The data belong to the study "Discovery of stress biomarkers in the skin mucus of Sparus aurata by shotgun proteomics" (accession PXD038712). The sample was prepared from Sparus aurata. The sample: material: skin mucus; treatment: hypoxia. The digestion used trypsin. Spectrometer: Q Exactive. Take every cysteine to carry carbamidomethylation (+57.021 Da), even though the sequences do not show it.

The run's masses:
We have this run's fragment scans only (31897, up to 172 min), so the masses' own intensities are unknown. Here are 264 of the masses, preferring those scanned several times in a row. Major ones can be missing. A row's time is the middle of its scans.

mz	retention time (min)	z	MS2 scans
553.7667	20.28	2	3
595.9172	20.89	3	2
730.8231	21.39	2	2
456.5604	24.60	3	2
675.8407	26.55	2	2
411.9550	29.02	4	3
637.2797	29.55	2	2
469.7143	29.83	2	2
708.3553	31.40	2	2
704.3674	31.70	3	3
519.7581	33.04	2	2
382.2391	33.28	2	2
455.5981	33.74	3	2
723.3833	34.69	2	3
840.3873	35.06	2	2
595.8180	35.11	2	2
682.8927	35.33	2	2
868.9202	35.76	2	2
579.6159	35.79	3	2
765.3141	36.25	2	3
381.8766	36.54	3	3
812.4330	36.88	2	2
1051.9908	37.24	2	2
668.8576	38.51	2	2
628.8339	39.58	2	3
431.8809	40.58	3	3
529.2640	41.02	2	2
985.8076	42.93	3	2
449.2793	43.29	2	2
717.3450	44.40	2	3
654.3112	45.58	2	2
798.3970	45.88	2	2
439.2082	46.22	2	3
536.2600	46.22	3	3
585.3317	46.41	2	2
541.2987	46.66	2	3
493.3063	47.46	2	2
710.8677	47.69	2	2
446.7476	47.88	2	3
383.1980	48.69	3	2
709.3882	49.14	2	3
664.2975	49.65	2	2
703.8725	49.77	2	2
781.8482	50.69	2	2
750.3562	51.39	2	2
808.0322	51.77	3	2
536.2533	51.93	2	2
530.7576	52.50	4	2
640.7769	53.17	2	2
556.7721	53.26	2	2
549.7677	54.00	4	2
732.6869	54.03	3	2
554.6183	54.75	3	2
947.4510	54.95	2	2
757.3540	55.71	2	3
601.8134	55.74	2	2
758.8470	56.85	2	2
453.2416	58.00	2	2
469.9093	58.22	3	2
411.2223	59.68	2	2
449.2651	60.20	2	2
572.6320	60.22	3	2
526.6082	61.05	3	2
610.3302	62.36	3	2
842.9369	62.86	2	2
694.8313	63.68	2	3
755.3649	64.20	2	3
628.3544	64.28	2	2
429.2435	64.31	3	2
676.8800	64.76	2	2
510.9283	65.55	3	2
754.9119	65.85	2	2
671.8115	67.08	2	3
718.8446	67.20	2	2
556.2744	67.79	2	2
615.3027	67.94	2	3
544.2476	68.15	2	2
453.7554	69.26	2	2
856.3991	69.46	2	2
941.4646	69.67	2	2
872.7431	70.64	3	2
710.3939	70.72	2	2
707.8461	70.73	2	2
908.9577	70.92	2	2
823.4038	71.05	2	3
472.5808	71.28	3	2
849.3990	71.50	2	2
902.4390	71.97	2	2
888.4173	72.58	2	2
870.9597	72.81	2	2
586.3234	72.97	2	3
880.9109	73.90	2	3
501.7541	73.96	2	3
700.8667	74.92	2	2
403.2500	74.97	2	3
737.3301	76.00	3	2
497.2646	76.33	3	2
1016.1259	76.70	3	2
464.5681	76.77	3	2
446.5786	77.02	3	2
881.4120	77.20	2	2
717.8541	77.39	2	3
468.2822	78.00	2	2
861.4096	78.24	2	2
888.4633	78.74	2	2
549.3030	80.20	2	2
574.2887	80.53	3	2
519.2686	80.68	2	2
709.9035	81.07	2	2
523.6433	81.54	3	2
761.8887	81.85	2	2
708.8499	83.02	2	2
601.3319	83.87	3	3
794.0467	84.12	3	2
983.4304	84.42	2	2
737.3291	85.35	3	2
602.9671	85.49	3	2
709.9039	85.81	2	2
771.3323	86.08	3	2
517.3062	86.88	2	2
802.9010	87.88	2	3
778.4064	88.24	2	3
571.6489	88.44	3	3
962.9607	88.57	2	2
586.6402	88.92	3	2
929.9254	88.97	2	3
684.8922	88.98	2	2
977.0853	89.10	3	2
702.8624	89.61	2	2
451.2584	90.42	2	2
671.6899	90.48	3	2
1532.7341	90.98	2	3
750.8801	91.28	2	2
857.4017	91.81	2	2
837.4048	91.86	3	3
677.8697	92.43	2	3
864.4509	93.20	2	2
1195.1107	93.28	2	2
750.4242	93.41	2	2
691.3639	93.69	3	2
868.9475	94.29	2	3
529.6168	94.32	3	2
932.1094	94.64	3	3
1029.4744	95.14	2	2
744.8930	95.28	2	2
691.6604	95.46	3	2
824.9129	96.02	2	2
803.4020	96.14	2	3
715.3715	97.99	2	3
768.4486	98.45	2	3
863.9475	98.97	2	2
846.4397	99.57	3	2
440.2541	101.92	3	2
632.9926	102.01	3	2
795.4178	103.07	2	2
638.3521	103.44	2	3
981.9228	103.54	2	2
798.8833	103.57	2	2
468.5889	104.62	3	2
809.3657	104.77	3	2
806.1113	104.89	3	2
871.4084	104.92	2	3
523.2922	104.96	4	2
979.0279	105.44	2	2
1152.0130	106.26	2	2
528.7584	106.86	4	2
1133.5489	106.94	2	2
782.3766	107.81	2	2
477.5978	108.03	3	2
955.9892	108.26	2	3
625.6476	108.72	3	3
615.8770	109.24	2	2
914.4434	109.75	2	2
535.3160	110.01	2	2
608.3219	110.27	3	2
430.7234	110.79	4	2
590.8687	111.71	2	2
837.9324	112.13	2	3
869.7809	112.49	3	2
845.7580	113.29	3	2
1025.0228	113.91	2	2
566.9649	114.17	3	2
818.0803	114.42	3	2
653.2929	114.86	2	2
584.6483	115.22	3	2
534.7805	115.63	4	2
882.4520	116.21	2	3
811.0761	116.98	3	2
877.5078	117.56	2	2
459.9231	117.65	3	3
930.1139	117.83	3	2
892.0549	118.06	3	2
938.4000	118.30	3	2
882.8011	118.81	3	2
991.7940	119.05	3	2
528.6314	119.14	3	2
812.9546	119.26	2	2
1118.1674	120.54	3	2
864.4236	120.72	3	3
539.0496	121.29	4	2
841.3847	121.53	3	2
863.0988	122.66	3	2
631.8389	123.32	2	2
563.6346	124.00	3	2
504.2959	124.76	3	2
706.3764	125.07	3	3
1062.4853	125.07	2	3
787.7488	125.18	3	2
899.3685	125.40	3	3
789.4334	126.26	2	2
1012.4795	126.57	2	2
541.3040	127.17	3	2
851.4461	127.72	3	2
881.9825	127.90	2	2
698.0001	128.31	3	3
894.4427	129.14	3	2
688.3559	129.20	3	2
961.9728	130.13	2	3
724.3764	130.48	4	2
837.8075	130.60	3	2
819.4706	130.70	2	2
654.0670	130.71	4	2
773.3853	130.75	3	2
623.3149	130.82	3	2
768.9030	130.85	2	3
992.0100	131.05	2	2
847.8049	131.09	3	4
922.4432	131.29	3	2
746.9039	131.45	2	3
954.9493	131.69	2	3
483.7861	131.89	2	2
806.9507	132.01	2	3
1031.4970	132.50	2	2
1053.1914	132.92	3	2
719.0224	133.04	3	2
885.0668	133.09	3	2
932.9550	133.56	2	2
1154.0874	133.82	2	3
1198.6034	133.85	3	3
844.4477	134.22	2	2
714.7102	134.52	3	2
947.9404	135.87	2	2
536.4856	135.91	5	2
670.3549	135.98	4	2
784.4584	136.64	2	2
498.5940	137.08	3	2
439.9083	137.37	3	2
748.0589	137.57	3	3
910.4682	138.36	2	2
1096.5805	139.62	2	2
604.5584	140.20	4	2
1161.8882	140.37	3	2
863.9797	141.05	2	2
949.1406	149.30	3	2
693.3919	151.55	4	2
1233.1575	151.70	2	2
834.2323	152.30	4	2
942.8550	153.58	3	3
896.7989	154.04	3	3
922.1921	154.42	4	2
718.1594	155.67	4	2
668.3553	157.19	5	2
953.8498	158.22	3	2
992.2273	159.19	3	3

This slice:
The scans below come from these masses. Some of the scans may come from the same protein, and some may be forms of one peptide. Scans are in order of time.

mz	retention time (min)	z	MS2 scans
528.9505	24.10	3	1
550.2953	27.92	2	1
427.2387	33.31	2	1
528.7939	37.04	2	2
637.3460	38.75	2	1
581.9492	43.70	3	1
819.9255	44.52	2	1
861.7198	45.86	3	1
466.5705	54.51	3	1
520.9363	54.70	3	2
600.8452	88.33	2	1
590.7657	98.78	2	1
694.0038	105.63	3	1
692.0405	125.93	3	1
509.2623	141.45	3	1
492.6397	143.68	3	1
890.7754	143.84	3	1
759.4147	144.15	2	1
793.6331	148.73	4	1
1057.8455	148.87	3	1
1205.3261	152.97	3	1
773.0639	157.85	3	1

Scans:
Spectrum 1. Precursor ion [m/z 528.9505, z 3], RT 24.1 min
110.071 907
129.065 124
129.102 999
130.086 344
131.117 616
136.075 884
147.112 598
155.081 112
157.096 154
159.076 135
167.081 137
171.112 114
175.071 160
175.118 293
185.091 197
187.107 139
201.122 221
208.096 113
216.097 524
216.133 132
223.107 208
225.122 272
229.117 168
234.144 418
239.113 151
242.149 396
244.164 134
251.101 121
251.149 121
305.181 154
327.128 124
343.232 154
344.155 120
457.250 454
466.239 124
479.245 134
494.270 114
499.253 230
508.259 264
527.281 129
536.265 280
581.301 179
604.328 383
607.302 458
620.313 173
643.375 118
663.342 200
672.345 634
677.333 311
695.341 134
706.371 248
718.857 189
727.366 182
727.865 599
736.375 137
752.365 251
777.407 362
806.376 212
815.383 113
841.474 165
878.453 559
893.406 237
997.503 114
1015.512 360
Possible peptides: {"IQSQIHTAVAGSSASK": "99%"}
From: Interferon regulatory factor 2 binding protein 1 (irf2bp1, A0A671VB15)
Explained peaks: 147.11: y1 +K | 234.14: y2 +S | 305.18: y3 +A | 479.25: y5 +SS | 536.27: y6 +G | 607.30: y7 +A | 706.37: y8 +V | 777.41: y9 +A | 878.45: y10 +T | 1015.51: y11 +H | 508.26: y11^2+ | 672.35: y14^2+ +SQI | 736.38: y15^2+ +Q | 242.15: b2 +IQ | 129.10: y1-18 | 130.09: y1-17 | 216.13: y2-18 | 997.50: y11-18 | 499.25: y11-18^2+ | 620.31: y13-17^2+ | 663.34: y14-18^2+ | 727.37: y15-18^2+ | 727.87: y15-17^2+ | 225.12: b2-17 | 129.07: int(AG) | 159.08: int(SA) | 171.11: int(AV) | 175.07: int(SS) | 216.10: int(QS) | 239.11: int(HT) | 251.15: int(IH) | 344.16: int(QSQ) | 466.24: int(SQIH) | 110.07: H immonium

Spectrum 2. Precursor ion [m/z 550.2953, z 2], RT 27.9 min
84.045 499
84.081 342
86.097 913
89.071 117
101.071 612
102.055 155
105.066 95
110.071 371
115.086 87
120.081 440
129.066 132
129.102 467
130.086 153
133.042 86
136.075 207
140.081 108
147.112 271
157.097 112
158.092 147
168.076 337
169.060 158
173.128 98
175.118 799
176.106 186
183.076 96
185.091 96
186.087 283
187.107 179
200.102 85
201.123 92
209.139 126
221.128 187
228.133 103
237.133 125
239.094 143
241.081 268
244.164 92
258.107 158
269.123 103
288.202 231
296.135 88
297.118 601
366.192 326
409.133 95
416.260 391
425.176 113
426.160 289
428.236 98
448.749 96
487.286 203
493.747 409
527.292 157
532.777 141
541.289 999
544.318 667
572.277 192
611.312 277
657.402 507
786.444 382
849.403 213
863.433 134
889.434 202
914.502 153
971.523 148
Possible peptides: {"QGQELQQIR": "99%"}
From: UBX domain protein 1 (ubxn1, A0A671WJR7)
Explained peaks: 175.12: y1 +R | 288.20: y2 +I | 416.26: y3 +Q | 544.32: y4 +Q | 657.40: y5 +L | 786.44: y6 +E | 914.50: y7 +Q | 971.52: y8 +G | 186.09: b2 +QG | 527.29: y4-17 | 448.75: y7-18^2+ | 168.08: b2-18 | 169.06: b2-17 | 296.14: b3-18 | 297.12: b3-17 | 425.18: b4-18 | 426.16: b4-17 | 101.07: a1 | 158.09: a2 | 541.29: prec-18^2+ | 258.11: int(QE) | 84.05: E-18 immonium | 86.10: L/I immonium | 102.06: E immonium

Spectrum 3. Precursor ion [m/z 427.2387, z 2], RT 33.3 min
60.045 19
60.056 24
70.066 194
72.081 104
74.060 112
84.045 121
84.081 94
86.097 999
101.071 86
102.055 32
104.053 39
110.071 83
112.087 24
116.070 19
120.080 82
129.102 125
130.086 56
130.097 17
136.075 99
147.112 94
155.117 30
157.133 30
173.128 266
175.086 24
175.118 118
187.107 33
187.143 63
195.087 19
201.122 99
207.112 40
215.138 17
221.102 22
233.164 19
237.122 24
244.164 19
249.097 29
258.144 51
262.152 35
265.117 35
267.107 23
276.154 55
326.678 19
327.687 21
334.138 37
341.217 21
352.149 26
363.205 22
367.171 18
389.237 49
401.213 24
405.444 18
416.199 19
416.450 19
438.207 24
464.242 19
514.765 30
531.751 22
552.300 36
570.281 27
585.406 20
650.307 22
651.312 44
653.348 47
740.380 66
Possible peptides: {"LSTYLEK": "99%"}
From: Keratin 98 (krt98, A0A671TV51) (or a close relative)
Explained peaks: 147.11: y1 +K | 276.15: y2 +E | 389.24: y3 +L | 552.30: y4 +Y | 653.35: y5 +T | 740.38: y6 +S | 201.12: b2 +LS | 129.10: y1-18 | 130.09: y1-17 | 258.14: y2-18 | 173.13: a2 | 237.12: int(TY-28) | 265.12: int(TY) | 334.14: int(STY-18) | 352.15: int(STY) | 60.05: S immonium | 74.06: T immonium | 84.05: E-18 immonium | 84.08: K-17 immonium | 86.10: L/I immonium | 102.06: E immonium | 136.08: Y immonium

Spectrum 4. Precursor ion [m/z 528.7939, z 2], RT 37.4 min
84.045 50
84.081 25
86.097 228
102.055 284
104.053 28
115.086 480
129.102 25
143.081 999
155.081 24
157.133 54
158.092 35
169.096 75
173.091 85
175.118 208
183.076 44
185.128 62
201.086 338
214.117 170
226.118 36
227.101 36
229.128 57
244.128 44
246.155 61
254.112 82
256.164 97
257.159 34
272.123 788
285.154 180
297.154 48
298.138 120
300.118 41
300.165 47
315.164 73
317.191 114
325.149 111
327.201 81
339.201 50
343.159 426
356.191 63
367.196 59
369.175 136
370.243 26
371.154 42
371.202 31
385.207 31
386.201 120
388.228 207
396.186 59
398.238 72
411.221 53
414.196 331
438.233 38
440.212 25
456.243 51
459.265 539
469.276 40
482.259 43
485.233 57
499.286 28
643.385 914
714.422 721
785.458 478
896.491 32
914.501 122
Possible peptides: {"AAELLQAAGGR": "90%"}
From: Immunoglobulin superfamily member 22 (IGSF22, A0A671XSV0)
Explained peaks: 175.12: y1 +R | 785.46: y8 | 914.50: y9 +E | 143.08: b2 +AA | 272.12: b3 +E | 385.21: b4 +L | 158.09: y1-17 | 896.49: y9-18 | 254.11: b3-18 | 367.20: b4-18 | 115.09: a2 | 244.13: a3 | 84.05: E-18 immonium | 86.10: L/I immonium | 102.06: E immonium

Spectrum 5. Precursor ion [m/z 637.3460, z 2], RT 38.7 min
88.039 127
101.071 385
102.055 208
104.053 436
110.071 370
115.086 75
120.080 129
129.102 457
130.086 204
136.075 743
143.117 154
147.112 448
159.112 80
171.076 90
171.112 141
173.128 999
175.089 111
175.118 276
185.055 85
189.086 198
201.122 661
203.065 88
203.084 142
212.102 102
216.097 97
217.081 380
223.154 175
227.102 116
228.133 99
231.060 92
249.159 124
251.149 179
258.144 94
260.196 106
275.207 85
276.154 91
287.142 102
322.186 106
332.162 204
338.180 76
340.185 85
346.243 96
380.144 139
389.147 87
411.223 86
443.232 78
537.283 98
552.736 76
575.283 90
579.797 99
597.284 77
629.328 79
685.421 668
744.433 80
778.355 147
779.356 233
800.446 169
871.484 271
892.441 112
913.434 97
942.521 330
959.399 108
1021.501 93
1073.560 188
Possible peptides: {"SLMAADPEIAKK": "99%"}
From: Plakophilin 1 (PKP1, A0A671YI06)
Explained peaks: 147.11: y1 +K | 275.21: y2 +K | 346.24: y3 +A | 685.42: y6 +PEI | 800.45: y7 +D | 871.48: y8 +A | 942.52: y9 +A | 1073.56: y10 +M | 537.28: y10^2+ | 201.12: b2 +SL | 332.16: b3 +M | 129.10: y1-18 | 130.09: y1-17 | 173.13: a2 | 340.19: int(PEI) | 389.15: int(MAAD) | 411.22: int(PEIA) | 88.04: D immonium | 102.06: E immonium | 104.05: M immonium

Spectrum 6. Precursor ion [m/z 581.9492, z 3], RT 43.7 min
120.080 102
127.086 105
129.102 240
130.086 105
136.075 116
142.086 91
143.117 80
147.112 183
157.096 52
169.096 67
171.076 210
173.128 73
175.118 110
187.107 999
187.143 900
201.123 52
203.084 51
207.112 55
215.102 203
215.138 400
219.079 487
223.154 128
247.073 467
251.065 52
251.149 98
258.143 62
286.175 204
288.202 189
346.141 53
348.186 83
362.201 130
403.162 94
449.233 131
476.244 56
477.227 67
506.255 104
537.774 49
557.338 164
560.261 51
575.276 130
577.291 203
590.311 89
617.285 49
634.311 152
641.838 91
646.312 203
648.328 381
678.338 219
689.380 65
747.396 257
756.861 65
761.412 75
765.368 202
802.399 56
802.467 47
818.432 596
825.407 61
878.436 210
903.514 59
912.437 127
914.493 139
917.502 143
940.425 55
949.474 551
Possible peptides: {"DVSCGANHTLVLDSQK": "99%"}
From: Regulator of chromosome condensation 2 (RCC2, A0A671VEK8)
Explained peaks: 147.11: y1 +K | 362.20: y3 +SQ | 477.23: y4 +D | 590.31: y5 +L | 689.38: y6 +V | 802.47: y7 +L | 903.51: y8 +T | 641.84: y12^2+ | 765.37: y14^2+ +SC | 215.10: b2 +DV | 634.31: b12^2+ | 129.10: y1-18 | 130.09: y1-17 | 258.14: y2-17 | 756.86: y14-17^2+ | 187.11: a2
Probable co-eluting peptide: TLAMLQNSSAK (2+), giving 215.14: b2 | 286.18: b3 | 506.26: y5 | 747.40: y7 | 878.44: y8 | 949.47: y9

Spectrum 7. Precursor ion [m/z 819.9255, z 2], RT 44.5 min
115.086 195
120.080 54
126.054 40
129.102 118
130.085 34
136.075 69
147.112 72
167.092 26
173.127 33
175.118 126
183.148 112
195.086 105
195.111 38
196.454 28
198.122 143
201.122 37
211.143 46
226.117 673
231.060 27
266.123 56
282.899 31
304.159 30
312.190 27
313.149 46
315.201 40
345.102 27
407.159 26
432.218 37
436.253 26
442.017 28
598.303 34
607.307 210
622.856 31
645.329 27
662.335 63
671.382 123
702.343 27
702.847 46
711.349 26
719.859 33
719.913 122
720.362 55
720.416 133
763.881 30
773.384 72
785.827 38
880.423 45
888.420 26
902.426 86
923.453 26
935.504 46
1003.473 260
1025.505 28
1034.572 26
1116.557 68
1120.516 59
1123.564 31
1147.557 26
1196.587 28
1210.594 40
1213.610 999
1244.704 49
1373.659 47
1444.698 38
Possible peptides: {"ISPQPITEQNVQER": "99%"}
From: Alpha-mannosidase (man2a1, A0A671VS54)
Explained peaks: 175.12: y1 +R | 304.16: y2 +E | 432.22: y3 +Q | 645.33: y5 +NV | 773.38: y6 +Q | 902.43: y7 +E | 1003.47: y8 +T | 1116.56: y9 +I | 1213.61: y10 +P | 607.31: y10^2+ | 719.86: y12^2+ +PQ | 201.12: b2 +IS | 1196.59: y10-17 | 598.30: y10-18^2+ | 662.34: y11-18^2+ | 711.35: y12-17^2+ | 173.13: a2 | 183.15: int(PI-28) | 198.12: int(PQ-28) | 211.14: int(PI) | 226.12: int(PQ) | 312.19: int(PIT) | 313.15: int(SPQ) | 436.25: int(PQPI) | 720.36: y12^2+ M+1

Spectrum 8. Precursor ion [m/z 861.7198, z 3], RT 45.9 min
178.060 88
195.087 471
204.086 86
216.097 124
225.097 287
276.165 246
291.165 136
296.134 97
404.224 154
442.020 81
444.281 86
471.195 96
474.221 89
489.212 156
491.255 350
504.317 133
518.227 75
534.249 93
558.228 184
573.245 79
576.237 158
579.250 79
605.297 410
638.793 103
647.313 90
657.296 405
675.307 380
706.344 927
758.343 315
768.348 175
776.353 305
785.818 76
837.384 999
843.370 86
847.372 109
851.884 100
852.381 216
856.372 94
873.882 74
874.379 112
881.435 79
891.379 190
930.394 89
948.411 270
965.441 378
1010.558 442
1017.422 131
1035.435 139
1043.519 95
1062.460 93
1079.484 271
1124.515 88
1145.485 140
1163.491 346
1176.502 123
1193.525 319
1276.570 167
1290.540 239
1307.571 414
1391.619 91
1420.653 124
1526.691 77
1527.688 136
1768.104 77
Possible peptides: {"HSTYSVTN[+0.9840]GSQLNNNQMTNSQTR": "99%"}
From: Plakophilin 1 (PKP1, A0A671YI06)
Explained peaks: 276.17: y2 +TR | 404.22: y3 +Q | 491.26: y4 +S | 605.30: y5 +N | 706.34: y6 +T | 837.38: y7 +M | 965.44: y8 +Q | 1079.48: y9 +N | 1193.53: y10 +N | 1307.57: y11 +N | 1420.65: y12 +L | 225.10: b2 +HS | 576.24: b5 +TYS | 675.31: b6 +V | 776.35: b7 +T | 891.38: b8 +N[+0.9840] | 1035.44: b10 +GS | 1163.49: b11 +Q | 1276.57: b12 +L | 638.79: b12^2+ | 873.88: b16^2+ | 474.22: y8-18^2+ | 1062.46: y9-17 | 1176.50: y10-17 | 1290.54: y11-17 | 471.20: b4-18 | 558.23: b5-18 | 657.30: b6-18 | 758.34: b7-18 | 930.39: b9-18 | 1017.42: b10-18 | 1145.49: b11-18 | 573.25: b11-18^2+ | 647.31: a6 | 216.10: int(SQ) | 874.38: b16^2+ M+1

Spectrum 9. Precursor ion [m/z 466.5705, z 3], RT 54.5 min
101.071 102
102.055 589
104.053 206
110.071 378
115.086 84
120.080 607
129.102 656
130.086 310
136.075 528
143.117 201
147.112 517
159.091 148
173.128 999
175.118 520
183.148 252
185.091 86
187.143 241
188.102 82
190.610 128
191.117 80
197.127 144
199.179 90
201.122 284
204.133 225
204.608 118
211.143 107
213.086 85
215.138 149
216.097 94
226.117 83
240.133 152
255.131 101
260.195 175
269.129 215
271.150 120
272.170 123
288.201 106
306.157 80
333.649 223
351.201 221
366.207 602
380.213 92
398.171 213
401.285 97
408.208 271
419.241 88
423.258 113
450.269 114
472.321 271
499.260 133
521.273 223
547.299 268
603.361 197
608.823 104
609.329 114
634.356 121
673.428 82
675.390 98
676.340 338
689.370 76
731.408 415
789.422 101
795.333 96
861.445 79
Possible peptides: {"RNHEEEMALLR": "99%"}
From: Keratin 98 (krt98, A0A671TV51) (or a close relative)
Explained peaks: 175.12: y1 +R | 288.20: y2 +L | 401.29: y3 +L | 472.32: y4 +A | 603.36: y5 +M | 861.45: y7 +EE | 271.15: b2 +RN | 408.21: b3 +H | 204.61: b3^2+ | 269.13: b4^2+ +E | 333.65: b5^2+ +E | 795.33: b6 +E | 398.17: b6^2+ | 380.21: a3 | 102.06: E immonium | 104.05: M immonium | 110.07: H immonium

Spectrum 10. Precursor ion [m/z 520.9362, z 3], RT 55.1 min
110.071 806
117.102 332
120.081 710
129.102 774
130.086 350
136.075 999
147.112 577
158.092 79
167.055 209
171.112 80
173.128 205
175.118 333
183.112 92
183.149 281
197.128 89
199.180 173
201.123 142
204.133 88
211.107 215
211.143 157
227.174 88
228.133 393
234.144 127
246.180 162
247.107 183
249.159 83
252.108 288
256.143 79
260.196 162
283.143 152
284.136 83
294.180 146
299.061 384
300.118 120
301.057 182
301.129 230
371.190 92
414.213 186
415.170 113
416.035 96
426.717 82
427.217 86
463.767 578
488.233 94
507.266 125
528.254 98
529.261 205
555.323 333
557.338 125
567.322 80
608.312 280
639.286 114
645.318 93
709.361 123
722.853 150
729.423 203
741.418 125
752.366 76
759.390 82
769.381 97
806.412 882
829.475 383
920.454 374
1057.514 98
Possible peptides: {"VQIYHNPTTNAFR": "99%"}
From: Vasodilator-stimulated phosphoprotein (vaspb, A0A671V2Q8)
Explained peaks: 175.12: y1 +R | 507.27: y4 +NAF | 608.31: y5 +T | 709.36: y6 +T | 806.41: y7 +P | 920.45: y8 +N | 1057.51: y9 +H | 529.26: y9^2+ | 228.13: b2 +VQ | 426.72: b7^2+ | 158.09: y1-17 | 722.85: y12-17^2+ | 211.11: b2-17 | 414.21: int(IYH) | 415.17: int(YHN) | 528.25: int(IYHN) | 110.07: H immonium | 120.08: F immonium | 136.08: Y immonium | 427.22: b7^2+ M+1

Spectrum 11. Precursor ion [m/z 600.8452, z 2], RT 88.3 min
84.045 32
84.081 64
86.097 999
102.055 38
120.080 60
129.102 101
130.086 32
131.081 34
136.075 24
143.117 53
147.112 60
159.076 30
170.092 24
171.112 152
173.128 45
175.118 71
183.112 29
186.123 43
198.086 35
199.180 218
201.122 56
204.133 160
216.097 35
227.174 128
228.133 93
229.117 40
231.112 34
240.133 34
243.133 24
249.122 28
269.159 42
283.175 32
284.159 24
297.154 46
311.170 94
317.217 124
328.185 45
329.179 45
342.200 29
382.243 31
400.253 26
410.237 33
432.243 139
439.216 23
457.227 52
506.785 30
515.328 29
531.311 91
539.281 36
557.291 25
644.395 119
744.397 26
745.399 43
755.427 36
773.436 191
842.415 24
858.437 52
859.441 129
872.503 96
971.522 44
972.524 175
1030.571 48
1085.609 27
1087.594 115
Possible peptides: {"LGGTVELVDIGK": "99%"}
From: Cytosolic non-specific dipeptidase (CNDP2, A0A671W6L7)
Explained peaks: 147.11: y1 +K | 204.13: y2 +G | 317.22: y3 +I | 432.24: y4 +D | 531.31: y5 +V | 644.40: y6 +L | 773.44: y7 +E | 872.50: y8 +V | 1030.57: y10 +GT | 1087.59: y11 +G | 171.11: b2 +LG | 228.13: b3 +G | 329.18: b4 +T | 557.29: b6 +VE | 129.10: y1-18 | 130.09: y1-17 | 186.12: y2-18 | 755.43: y7-18 | 506.79: y10-18^2+ | 311.17: b4-18 | 410.24: b5-18 | 539.28: b6-18 | 143.12: a2 | 131.08: int(GT-28) | 159.08: int(GT) | 173.13: int(TV-28) | 183.11: int(TV-18) | 198.09: int(GGT-18) | 201.12: int(TV) | 216.10: int(GGT) | 229.12: int(VE) | 243.13: int(EL) | 328.19: int(LVD) | 342.20: int(VEL) | 457.23: int(ELVD) | 84.05: E-18 immonium | 84.08: K-17 immonium | 86.10: L/I immonium | 102.06: E immonium

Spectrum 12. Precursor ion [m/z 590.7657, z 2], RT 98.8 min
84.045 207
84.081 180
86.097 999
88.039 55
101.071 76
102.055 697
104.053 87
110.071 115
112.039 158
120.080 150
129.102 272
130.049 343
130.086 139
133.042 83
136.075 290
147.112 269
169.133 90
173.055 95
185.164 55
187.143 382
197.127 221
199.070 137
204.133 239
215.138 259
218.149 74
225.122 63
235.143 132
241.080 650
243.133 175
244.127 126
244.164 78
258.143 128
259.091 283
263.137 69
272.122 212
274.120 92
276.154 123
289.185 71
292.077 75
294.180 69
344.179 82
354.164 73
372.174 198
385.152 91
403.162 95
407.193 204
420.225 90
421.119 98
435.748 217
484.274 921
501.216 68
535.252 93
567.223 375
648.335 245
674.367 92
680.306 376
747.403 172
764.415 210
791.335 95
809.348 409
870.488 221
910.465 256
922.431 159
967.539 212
Possible peptides: {"[+42.0106]-SELEICMEK": "99%"}
From: Protein S100 (D0VB94)
Explained peaks: 147.11: y1 +K | 276.15: y2 +E | 407.19: y3 +M | 567.22: y4 +C | 680.31: y5 +I | 809.35: y6 +E | 922.43: y7 +L | 130.05: b1 +[+42.0106]-S | 259.09: b2 +E | 372.17: b3 +L | 501.22: b4 +E | 129.10: y1-18 | 130.09: y1-17 | 258.14: y2-18 | 791.34: y6-18 | 241.08: b2-18 | 354.16: b3-18 | 102.06: a1 | 344.18: a3 | 215.14: int(EL-28) | 225.12: int(EL-18) | 243.13: int(EL) | 274.12: int(IC) | 292.08: int(CM) | 385.15: int(EIC-18) | 403.16: int(EIC) | 421.12: int(CME) | 84.05: E-18 immonium | 84.08: K-17 immonium | 86.10: L/I immonium | 104.05: M immonium | 133.04: C(cam) immonium
Probable co-eluting peptide: DGVYVLDMAAK (2+), giving 173.06: b2 | 218.15: y2 | 272.12: b3 | 289.19: y3 | 420.23: y4 | 535.25: y5 | 648.34: y6 | 747.40: y7 | 910.47: y8

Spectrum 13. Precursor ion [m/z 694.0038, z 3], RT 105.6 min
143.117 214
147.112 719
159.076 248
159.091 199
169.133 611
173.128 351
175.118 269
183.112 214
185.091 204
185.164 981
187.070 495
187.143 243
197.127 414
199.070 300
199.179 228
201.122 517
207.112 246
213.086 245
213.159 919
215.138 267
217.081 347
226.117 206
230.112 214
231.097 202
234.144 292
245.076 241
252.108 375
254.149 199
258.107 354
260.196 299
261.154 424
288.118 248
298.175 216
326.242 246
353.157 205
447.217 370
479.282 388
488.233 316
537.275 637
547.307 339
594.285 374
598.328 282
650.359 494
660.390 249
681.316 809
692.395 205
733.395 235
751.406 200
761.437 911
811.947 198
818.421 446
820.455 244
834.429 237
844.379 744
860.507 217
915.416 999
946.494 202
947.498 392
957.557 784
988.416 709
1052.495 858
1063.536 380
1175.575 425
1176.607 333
Possible peptides: {"NHTLALTEDGIAYSFGENK": "99%"}
From: Regulator of chromosome condensation 2 (RCC2, A0A671VEK8)
Explained peaks: 147.11: y1 +K | 261.15: y2 +N | 447.22: y4 +GE | 594.29: y5 +F | 681.32: y6 +S | 844.38: y7 +Y | 915.42: y8 +A | 252.11: b2 +NH | 353.16: b3 +T | 537.28: b5 +LA | 650.36: b6 +L | 751.41: b7 +T | 1052.50: b10 +EDG | 733.40: b7-18

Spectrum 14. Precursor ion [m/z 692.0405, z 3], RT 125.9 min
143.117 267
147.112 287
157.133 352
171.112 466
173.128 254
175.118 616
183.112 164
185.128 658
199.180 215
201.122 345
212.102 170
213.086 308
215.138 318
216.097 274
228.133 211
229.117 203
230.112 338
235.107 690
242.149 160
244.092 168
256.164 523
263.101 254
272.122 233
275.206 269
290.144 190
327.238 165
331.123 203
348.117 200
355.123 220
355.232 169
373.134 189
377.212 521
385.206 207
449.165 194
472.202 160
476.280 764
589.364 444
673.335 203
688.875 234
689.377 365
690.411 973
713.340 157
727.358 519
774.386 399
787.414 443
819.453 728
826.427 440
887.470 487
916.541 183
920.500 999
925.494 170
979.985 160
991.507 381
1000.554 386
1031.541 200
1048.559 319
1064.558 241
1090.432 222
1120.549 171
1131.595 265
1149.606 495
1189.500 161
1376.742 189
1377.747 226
Possible peptides: {"IAAVEQDVVTQTETLVTTR": "99%"}
From: Keratin 98 (krt98, A0A671TV51) (or a close relative)
Explained peaks: 175.12: y1 +R | 377.21: y3 +TT | 476.28: y4 +V | 589.36: y5 +L | 690.41: y6 +T | 819.45: y7 +E | 920.50: y8 +T | 1048.56: y9 +Q | 1149.61: y10 +T | 185.13: b2 +IA | 256.16: b3 +A | 355.23: b4 +V | 727.36: b7 +EQD | 826.43: b8 +V | 925.49: b9 +V | 1031.54: y9-17 | 1131.60: y10-18 | 157.13: a2 | 327.24: a4 | 143.12: int(AV-28) | 171.11: int(AV) | 173.13: int(VT-28) | 183.11: int(VT-18) | 201.12: int(VT) | 212.10: int(TQ-18) | 215.14: int(TL) | 216.10: int(QD-28) | 229.12: int(VE) | 230.11: int(TQ) | 242.15: int(AAV) | 244.09: int(QD) | 355.12: int(EQD-18) | 373.13: int(EQD) | 472.20: int(VEQD)

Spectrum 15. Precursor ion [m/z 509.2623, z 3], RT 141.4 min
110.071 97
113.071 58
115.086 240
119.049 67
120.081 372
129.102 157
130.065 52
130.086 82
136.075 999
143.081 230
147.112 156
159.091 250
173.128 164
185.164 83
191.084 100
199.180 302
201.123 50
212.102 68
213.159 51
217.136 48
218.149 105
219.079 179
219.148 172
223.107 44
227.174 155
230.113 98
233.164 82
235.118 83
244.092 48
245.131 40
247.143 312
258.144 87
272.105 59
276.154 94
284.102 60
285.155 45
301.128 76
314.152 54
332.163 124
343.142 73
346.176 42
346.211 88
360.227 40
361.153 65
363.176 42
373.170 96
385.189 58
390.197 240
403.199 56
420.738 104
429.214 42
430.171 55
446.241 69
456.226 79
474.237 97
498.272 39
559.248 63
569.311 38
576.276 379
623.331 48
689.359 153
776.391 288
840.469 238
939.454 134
Possible peptides: {"AASMLLYSLWNEK": "99%"}
From: Plakophilin 1 (PKP1, A0A671YI06)
Explained peaks: 147.11: y1 +K | 276.15: y2 +E | 390.20: y3 +N | 576.28: y4 +W | 689.36: y5 +L | 776.39: y6 +S | 939.45: y7 +Y | 143.08: b2 +AA | 230.11: b3 +S | 361.15: b4 +M | 474.24: b5 +L | 129.10: y1-18 | 130.09: y1-17 | 258.14: y2-18 | 373.17: y3-17 | 559.25: y4-17 | 212.10: b3-18 | 343.14: b4-18 | 456.23: b5-18 | 569.31: b6-18 | 115.09: a2 | 446.24: a5 | 173.13: int(SL-28) | 191.08: int(SM-28) | 199.18: int(LL-28) | 201.12: int(SL) | 217.14: int(ML-28) | 219.08: int(SM) | 227.17: int(LL) | 244.09: int(NE) | 245.13: int(ML) | 301.13: int(WN) | 314.15: int(SML-18) | 332.16: int(SML) | 403.20: int(ASML) | 430.17: int(WNE) | 136.08: Y immonium | 159.09: W immonium

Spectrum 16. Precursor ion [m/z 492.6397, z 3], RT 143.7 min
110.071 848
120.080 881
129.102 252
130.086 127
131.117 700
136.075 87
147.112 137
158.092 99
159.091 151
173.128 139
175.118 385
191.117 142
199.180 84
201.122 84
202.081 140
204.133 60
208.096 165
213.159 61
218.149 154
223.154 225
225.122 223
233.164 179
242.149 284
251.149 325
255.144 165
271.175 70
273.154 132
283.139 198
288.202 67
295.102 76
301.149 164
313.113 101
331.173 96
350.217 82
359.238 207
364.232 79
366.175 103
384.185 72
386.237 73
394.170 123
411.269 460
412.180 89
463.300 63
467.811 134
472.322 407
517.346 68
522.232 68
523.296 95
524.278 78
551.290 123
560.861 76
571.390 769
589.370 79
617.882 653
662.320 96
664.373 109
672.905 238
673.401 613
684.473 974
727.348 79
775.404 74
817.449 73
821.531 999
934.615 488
Possible peptides: {"IQGGSVLHLVLALR": "99%"}
From: Ubiquitin-like protein NEDD8 (NEDD8, A0A671XF28)
Explained peaks: 175.12: y1 +R | 288.20: y2 +L | 359.24: y3 +A | 472.32: y4 +L | 571.39: y5 +V | 684.47: y6 +L | 821.53: y7 +H | 411.27: y7^2+ | 934.62: y8 +L | 467.81: y8^2+ | 517.35: y9^2+ +V | 560.86: y10^2+ +S | 589.37: y11^2+ +G | 617.88: y12^2+ +G | 242.15: b2 +IQ | 158.09: y1-17 | 672.91: y13-18^2+ | 673.40: y13-17^2+ | 225.12: b2-17 | 524.28: b6-18 | 775.40: b8-17 | 271.18: a3 | 202.08: int(GGS) | 213.16: int(VL) | 223.15: int(LH-28) | 251.15: int(LH) | 301.15: int(GGSV) | 350.22: int(VLH) | 364.23: int(LHL) | 463.30: int(VLHL) | 110.07: H immonium

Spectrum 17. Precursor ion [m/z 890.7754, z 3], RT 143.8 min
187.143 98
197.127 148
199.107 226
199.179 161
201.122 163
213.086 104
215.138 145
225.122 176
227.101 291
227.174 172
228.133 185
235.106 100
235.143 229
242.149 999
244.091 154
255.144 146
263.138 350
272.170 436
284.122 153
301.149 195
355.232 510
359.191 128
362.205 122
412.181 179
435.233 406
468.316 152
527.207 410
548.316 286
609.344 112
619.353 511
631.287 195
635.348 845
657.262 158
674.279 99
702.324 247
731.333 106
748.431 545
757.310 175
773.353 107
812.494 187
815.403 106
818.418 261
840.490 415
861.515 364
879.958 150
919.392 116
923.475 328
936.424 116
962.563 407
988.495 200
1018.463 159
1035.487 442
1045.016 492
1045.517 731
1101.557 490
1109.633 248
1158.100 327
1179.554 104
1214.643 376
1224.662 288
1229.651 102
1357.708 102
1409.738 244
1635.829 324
Possible peptides: {"VYVQMNSNVPEGQDFTLLSLYPR": "99%"}
From: UBX domain protein 1 (ubxn1, A0A671WJR7)
Explained peaks: 272.17: y2 +PR | 435.23: y3 +Y | 548.32: y4 +L | 635.35: y5 +S | 748.43: y6 +L | 861.52: y7 +L | 962.56: y8 +T | 1109.63: y9 +F | 1224.66: y10 +D | 1409.74: y12 +GQ | 1635.83: y14 +PE | 818.42: y14^2+ | 263.14: b2 +VY | 362.21: b3 +V | 936.42: b8 | 1035.49: b9 +V | 255.14: y2-17 | 919.39: b8-17 | 1018.46: b9-17 | 235.14: a2 | 284.12: int(PEG) | 301.15: int(SNV) | 412.18: int(PEGQ) | 527.21: int(PEGQD) | 674.28: int(PEGQDF)

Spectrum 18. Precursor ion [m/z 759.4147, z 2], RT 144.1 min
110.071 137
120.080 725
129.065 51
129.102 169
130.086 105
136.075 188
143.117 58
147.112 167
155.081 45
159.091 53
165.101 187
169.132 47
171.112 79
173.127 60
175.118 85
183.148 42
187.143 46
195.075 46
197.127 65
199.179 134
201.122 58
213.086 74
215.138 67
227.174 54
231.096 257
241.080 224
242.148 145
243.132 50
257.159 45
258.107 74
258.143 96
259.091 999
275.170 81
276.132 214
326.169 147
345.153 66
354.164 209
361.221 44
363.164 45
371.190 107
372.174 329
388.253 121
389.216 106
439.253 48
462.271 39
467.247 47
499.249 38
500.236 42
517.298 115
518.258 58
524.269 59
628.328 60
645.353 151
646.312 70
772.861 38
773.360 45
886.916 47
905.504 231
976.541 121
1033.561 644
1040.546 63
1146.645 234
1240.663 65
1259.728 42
Possible peptides: {"EEIIGAFIQELQK": "99%"}
From: Vasodilator-stimulated phosphoprotein (vaspb, A0A671V2Q8)
Explained peaks: 147.11: y1 +K | 275.17: y2 +Q | 388.25: y3 +L | 517.30: y4 +E | 645.35: y5 +Q | 905.50: y7 +FI | 976.54: y8 +A | 1033.56: y9 +G | 1146.65: y10 +I | 1259.73: y11 +I | 259.09: b2 +EE | 372.17: b3 +I | 129.10: y1-18 | 130.09: y1-17 | 257.16: y2-18 | 258.14: y2-17 | 628.33: y5-17 | 241.08: b2-18 | 354.16: b3-18 | 467.25: b4-18 | 524.27: b5-18 | 231.10: a2 | 129.07: int(GA) | 143.12: int(IG-28) | 171.11: int(IG) | 199.18: int(II-28) | 215.14: int(EI-28) | 227.17: int(II) | 242.15: int(IQ) | 243.13: int(EI) | 258.11: int(QE) | 276.13: int(GAF) | 371.19: int(IQE) | 389.22: int(FIQ) | 499.25: int(QELQ) | 518.26: int(FIQE) | 120.08: F immonium

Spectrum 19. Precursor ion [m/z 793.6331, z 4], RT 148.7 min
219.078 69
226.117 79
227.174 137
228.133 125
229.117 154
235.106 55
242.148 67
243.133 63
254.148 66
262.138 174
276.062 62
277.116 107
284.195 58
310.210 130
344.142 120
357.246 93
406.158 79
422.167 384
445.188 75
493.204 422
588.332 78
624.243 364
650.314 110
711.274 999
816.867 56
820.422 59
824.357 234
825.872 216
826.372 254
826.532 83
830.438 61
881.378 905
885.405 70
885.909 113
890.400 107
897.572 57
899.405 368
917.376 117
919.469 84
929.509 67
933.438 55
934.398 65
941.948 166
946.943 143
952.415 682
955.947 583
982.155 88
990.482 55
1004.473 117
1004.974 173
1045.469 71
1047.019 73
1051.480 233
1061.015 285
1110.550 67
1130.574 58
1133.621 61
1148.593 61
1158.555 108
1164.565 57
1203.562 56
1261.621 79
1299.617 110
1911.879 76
Possible peptides: {"DLDTNKDDKLSFEEFLPLVAGLSMACDK": "99%"}
From: Protein S100 (D0VB94)
Explained peaks: 262.14: y2 +DK | 422.17: y3 +C | 493.20: y4 +A | 624.24: y5 +M | 711.27: y6 +S | 824.36: y7 +L | 881.38: y8 +G | 952.42: y9 +A | 1051.48: y10 +V | 1164.57: y11 +L | 1261.62: y12 +P | 229.12: b2 +DL | 344.14: b3 +D | 445.19: b4 +T | 917.38: b8 | 1045.47: b9 +K | 1158.56: b10 +L | 825.87: b14^2+ | 899.41: b15^2+ +F | 955.95: b16^2+ +L | 1004.47: b17^2+ +P | 1061.02: b18^2+ +L | 1110.55: b19^2+ +V | 934.40: y9-18 | 816.87: b14-18^2+ | 890.40: b15-18^2+ | 946.94: b16-18^2+ | 219.08: int(SM) | 228.13: int(VAG) | 235.11: int(SF) | 242.15: int(AGL) | 276.06: int(CD) | 277.12: int(FE) | 284.20: int(LVA) | 310.21: int(PLV) | 406.16: int(FEE) | 826.37: b14^2+ M+1 | 1004.97: b17^2+ M+1

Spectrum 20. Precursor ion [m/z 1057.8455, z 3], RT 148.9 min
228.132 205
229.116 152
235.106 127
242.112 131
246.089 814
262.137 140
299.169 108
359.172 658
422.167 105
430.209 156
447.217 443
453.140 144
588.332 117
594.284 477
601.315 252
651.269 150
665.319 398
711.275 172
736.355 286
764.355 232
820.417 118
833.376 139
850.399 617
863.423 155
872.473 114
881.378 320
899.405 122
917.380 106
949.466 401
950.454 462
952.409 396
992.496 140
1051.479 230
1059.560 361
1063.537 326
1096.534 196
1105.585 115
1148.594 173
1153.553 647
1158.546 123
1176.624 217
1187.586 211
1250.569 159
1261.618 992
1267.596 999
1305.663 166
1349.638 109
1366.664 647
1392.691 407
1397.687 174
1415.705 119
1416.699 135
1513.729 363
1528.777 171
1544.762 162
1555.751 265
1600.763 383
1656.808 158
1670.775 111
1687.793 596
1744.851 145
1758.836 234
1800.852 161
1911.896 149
The same neutral mass as scan 19, in a different charge state and at about the same time. Shared peaks include scan 19's b15^2+, y2, y3, y6, y8, y9, y10 and y12.
Possible peptides: {"DLDTNKDDKLSFEEFLPLVAGLSMACDK": "90%"}
From: Protein S100 (D0VB94)
Explained peaks: 262.14: y2 +DK | 422.17: y3 +C | 711.28: y6 +SMA | 881.38: y8 +GL | 952.41: y9 +A | 1051.48: y10 +V | 1261.62: y12 +PL | 229.12: b2 +DL | 917.38: b8 | 1158.55: b10 +KL | 899.41: b15^2+ | 1366.66: b25-18^2+ | 228.13: int(VAG)

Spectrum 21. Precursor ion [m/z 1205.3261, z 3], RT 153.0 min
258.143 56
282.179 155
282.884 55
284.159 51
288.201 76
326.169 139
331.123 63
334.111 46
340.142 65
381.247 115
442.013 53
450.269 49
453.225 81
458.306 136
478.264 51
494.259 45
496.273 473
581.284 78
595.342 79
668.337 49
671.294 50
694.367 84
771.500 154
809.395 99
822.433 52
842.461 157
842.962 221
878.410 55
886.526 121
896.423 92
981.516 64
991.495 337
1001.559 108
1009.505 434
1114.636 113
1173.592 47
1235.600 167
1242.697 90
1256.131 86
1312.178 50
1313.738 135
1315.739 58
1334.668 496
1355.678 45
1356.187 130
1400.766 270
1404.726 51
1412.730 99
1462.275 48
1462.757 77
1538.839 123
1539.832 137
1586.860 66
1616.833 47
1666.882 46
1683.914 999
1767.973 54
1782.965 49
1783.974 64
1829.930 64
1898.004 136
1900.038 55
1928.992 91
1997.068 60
Possible peptides: unassigned
Part of the spectrum fits: AMHIQLDSLPEVPALVDVPSVSAQLDDSLLGLLR (3+), giving 288.20: y2 | 340.14: b3 | 453.23: b4 | 458.31: y4 | 581.28: b5 | 694.37: b6 | 809.40: b7 | 896.42: b8 | 1001.56: y9 | 1242.70: y11 | 1313.74: y12 | 1400.77: y13

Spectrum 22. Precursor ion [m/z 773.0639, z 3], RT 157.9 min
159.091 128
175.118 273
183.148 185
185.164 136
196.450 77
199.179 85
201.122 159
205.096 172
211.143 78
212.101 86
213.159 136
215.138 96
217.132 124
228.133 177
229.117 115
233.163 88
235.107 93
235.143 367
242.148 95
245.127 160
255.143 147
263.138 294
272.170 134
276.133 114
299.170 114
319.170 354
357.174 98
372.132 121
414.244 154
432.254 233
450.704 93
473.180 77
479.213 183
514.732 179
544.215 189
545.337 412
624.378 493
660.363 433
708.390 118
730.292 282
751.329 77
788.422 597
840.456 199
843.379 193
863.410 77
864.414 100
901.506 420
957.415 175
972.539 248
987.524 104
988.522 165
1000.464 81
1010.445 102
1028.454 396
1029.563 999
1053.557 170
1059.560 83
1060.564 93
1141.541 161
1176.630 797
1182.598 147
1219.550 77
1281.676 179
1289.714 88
Possible peptides: {"PNCTAWLGGAIFGALQDILGSR": "99%"}
From: Actin-related protein 10 (ACTR10, A0A671YPC3)
Explained peaks: 175.12: y1 +R | 319.17: y3 +GS | 432.25: y4 +L | 545.34: y5 +I | 660.36: y6 +D | 788.42: y7 +Q | 901.51: y8 +L | 972.54: y9 +A | 1029.56: y10 +G | 1176.63: y11 +F | 1289.71: y12 +I | 212.10: b2 +PN | 372.13: b3 +C | 473.18: b4 +T | 544.22: b5 +A | 730.29: b6 +W | 843.38: b7 +L | 957.42: b9 +GG | 1028.45: b10 +A | 1141.54: b11 +I | 414.24: y4-18 | 1010.45: b10-18 | 1000.46: a10 | 201.12: int(DI-28) | 205.10: int(FG) | 228.13: int(LGG) | 229.12: int(DI) | 242.15: int(LQ) | 276.13: int(FGA) | 299.17: int(LGGA) | 357.17: int(LQD) | 159.09: W immonium

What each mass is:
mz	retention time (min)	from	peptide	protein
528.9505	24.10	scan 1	IQSQIHTAVAGSSASK	irf2bp1
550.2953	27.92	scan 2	QGQELQQIR	ubxn1
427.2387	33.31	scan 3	LSTYLEK	krt98 (or a close relative)
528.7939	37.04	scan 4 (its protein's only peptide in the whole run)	AAELLQAAGGR	IGSF22 (rests on one peptide)
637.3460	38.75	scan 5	SLMAADPEIAKK	PKP1
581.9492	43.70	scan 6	DVSCGANHTLVLDSQK	RCC2
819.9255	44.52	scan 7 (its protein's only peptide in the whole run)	ISPQPITEQNVQER	man2a1 (rests on one peptide)
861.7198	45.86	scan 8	HSTYSVTN[+0.9840]GSQLNNNQMTNSQTR	PKP1
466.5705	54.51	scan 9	RNHEEEMALLR	krt98 (or a close relative)
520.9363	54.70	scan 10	VQIYHNPTTNAFR	vaspb
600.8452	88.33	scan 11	LGGTVELVDIGK	CNDP2
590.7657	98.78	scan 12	[+42.0106]-SELEICMEK	Protein S100 (D0VB94)
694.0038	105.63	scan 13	NHTLALTEDGIAYSFGENK	RCC2
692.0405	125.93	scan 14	IAAVEQDVVTQTETLVTTR	krt98 (or a close relative)
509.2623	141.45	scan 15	AASMLLYSLWNEK	PKP1
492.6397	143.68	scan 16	IQGGSVLHLVLALR	NEDD8
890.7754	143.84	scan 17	VYVQMNSNVPEGQDFTLLSLYPR	ubxn1
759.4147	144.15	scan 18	EEIIGAFIQELQK	vaspb
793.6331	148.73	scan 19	DLDTNKDDKLSFEEFLPLVAGLSMACDK	Protein S100 (D0VB94)
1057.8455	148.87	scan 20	DLDTNKDDKLSFEEFLPLVAGLSMACDK	Protein S100 (D0VB94)
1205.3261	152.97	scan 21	unassigned	-
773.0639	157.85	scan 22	PNCTAWLGGAIFGALQDILGSR	ACTR10

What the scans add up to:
- Scans 2 and 17: 2 peptides of UBX domain protein 1 (ubxn1, A0A671WJR7). These scans cover residues 141-149 and 257-279 of its 307 residues.
- Scans 3, 9 and 14: 3 peptides of Keratin 98 (krt98, A0A671TV51). These scans cover residues 66-72, 190-200 and 249-267 of its 432 residues.
- Scans 5, 8 and 15: 3 peptides of Plakophilin 1 (PKP1, A0A671YI06). These scans cover residues 186-208, 647-658 and 683-695 of its 727 residues.
- Scans 6 and 13: 2 peptides of Regulator of chromosome condensation 2 (RCC2, A0A671VEK8). These scans cover residues 194-212 and 316-331 of its 504 residues.
- Scans 10 and 18: 2 peptides of Vasodilator-stimulated phosphoprotein (vaspb, A0A671V2Q8). These scans cover residues 36-48 and 411-423 of its 426 residues.
- Scans 12, 19 and 20: 2 peptides of Protein S100 (D0VB94). These scans cover residues 2-10 and 60-87 of its 98 residues.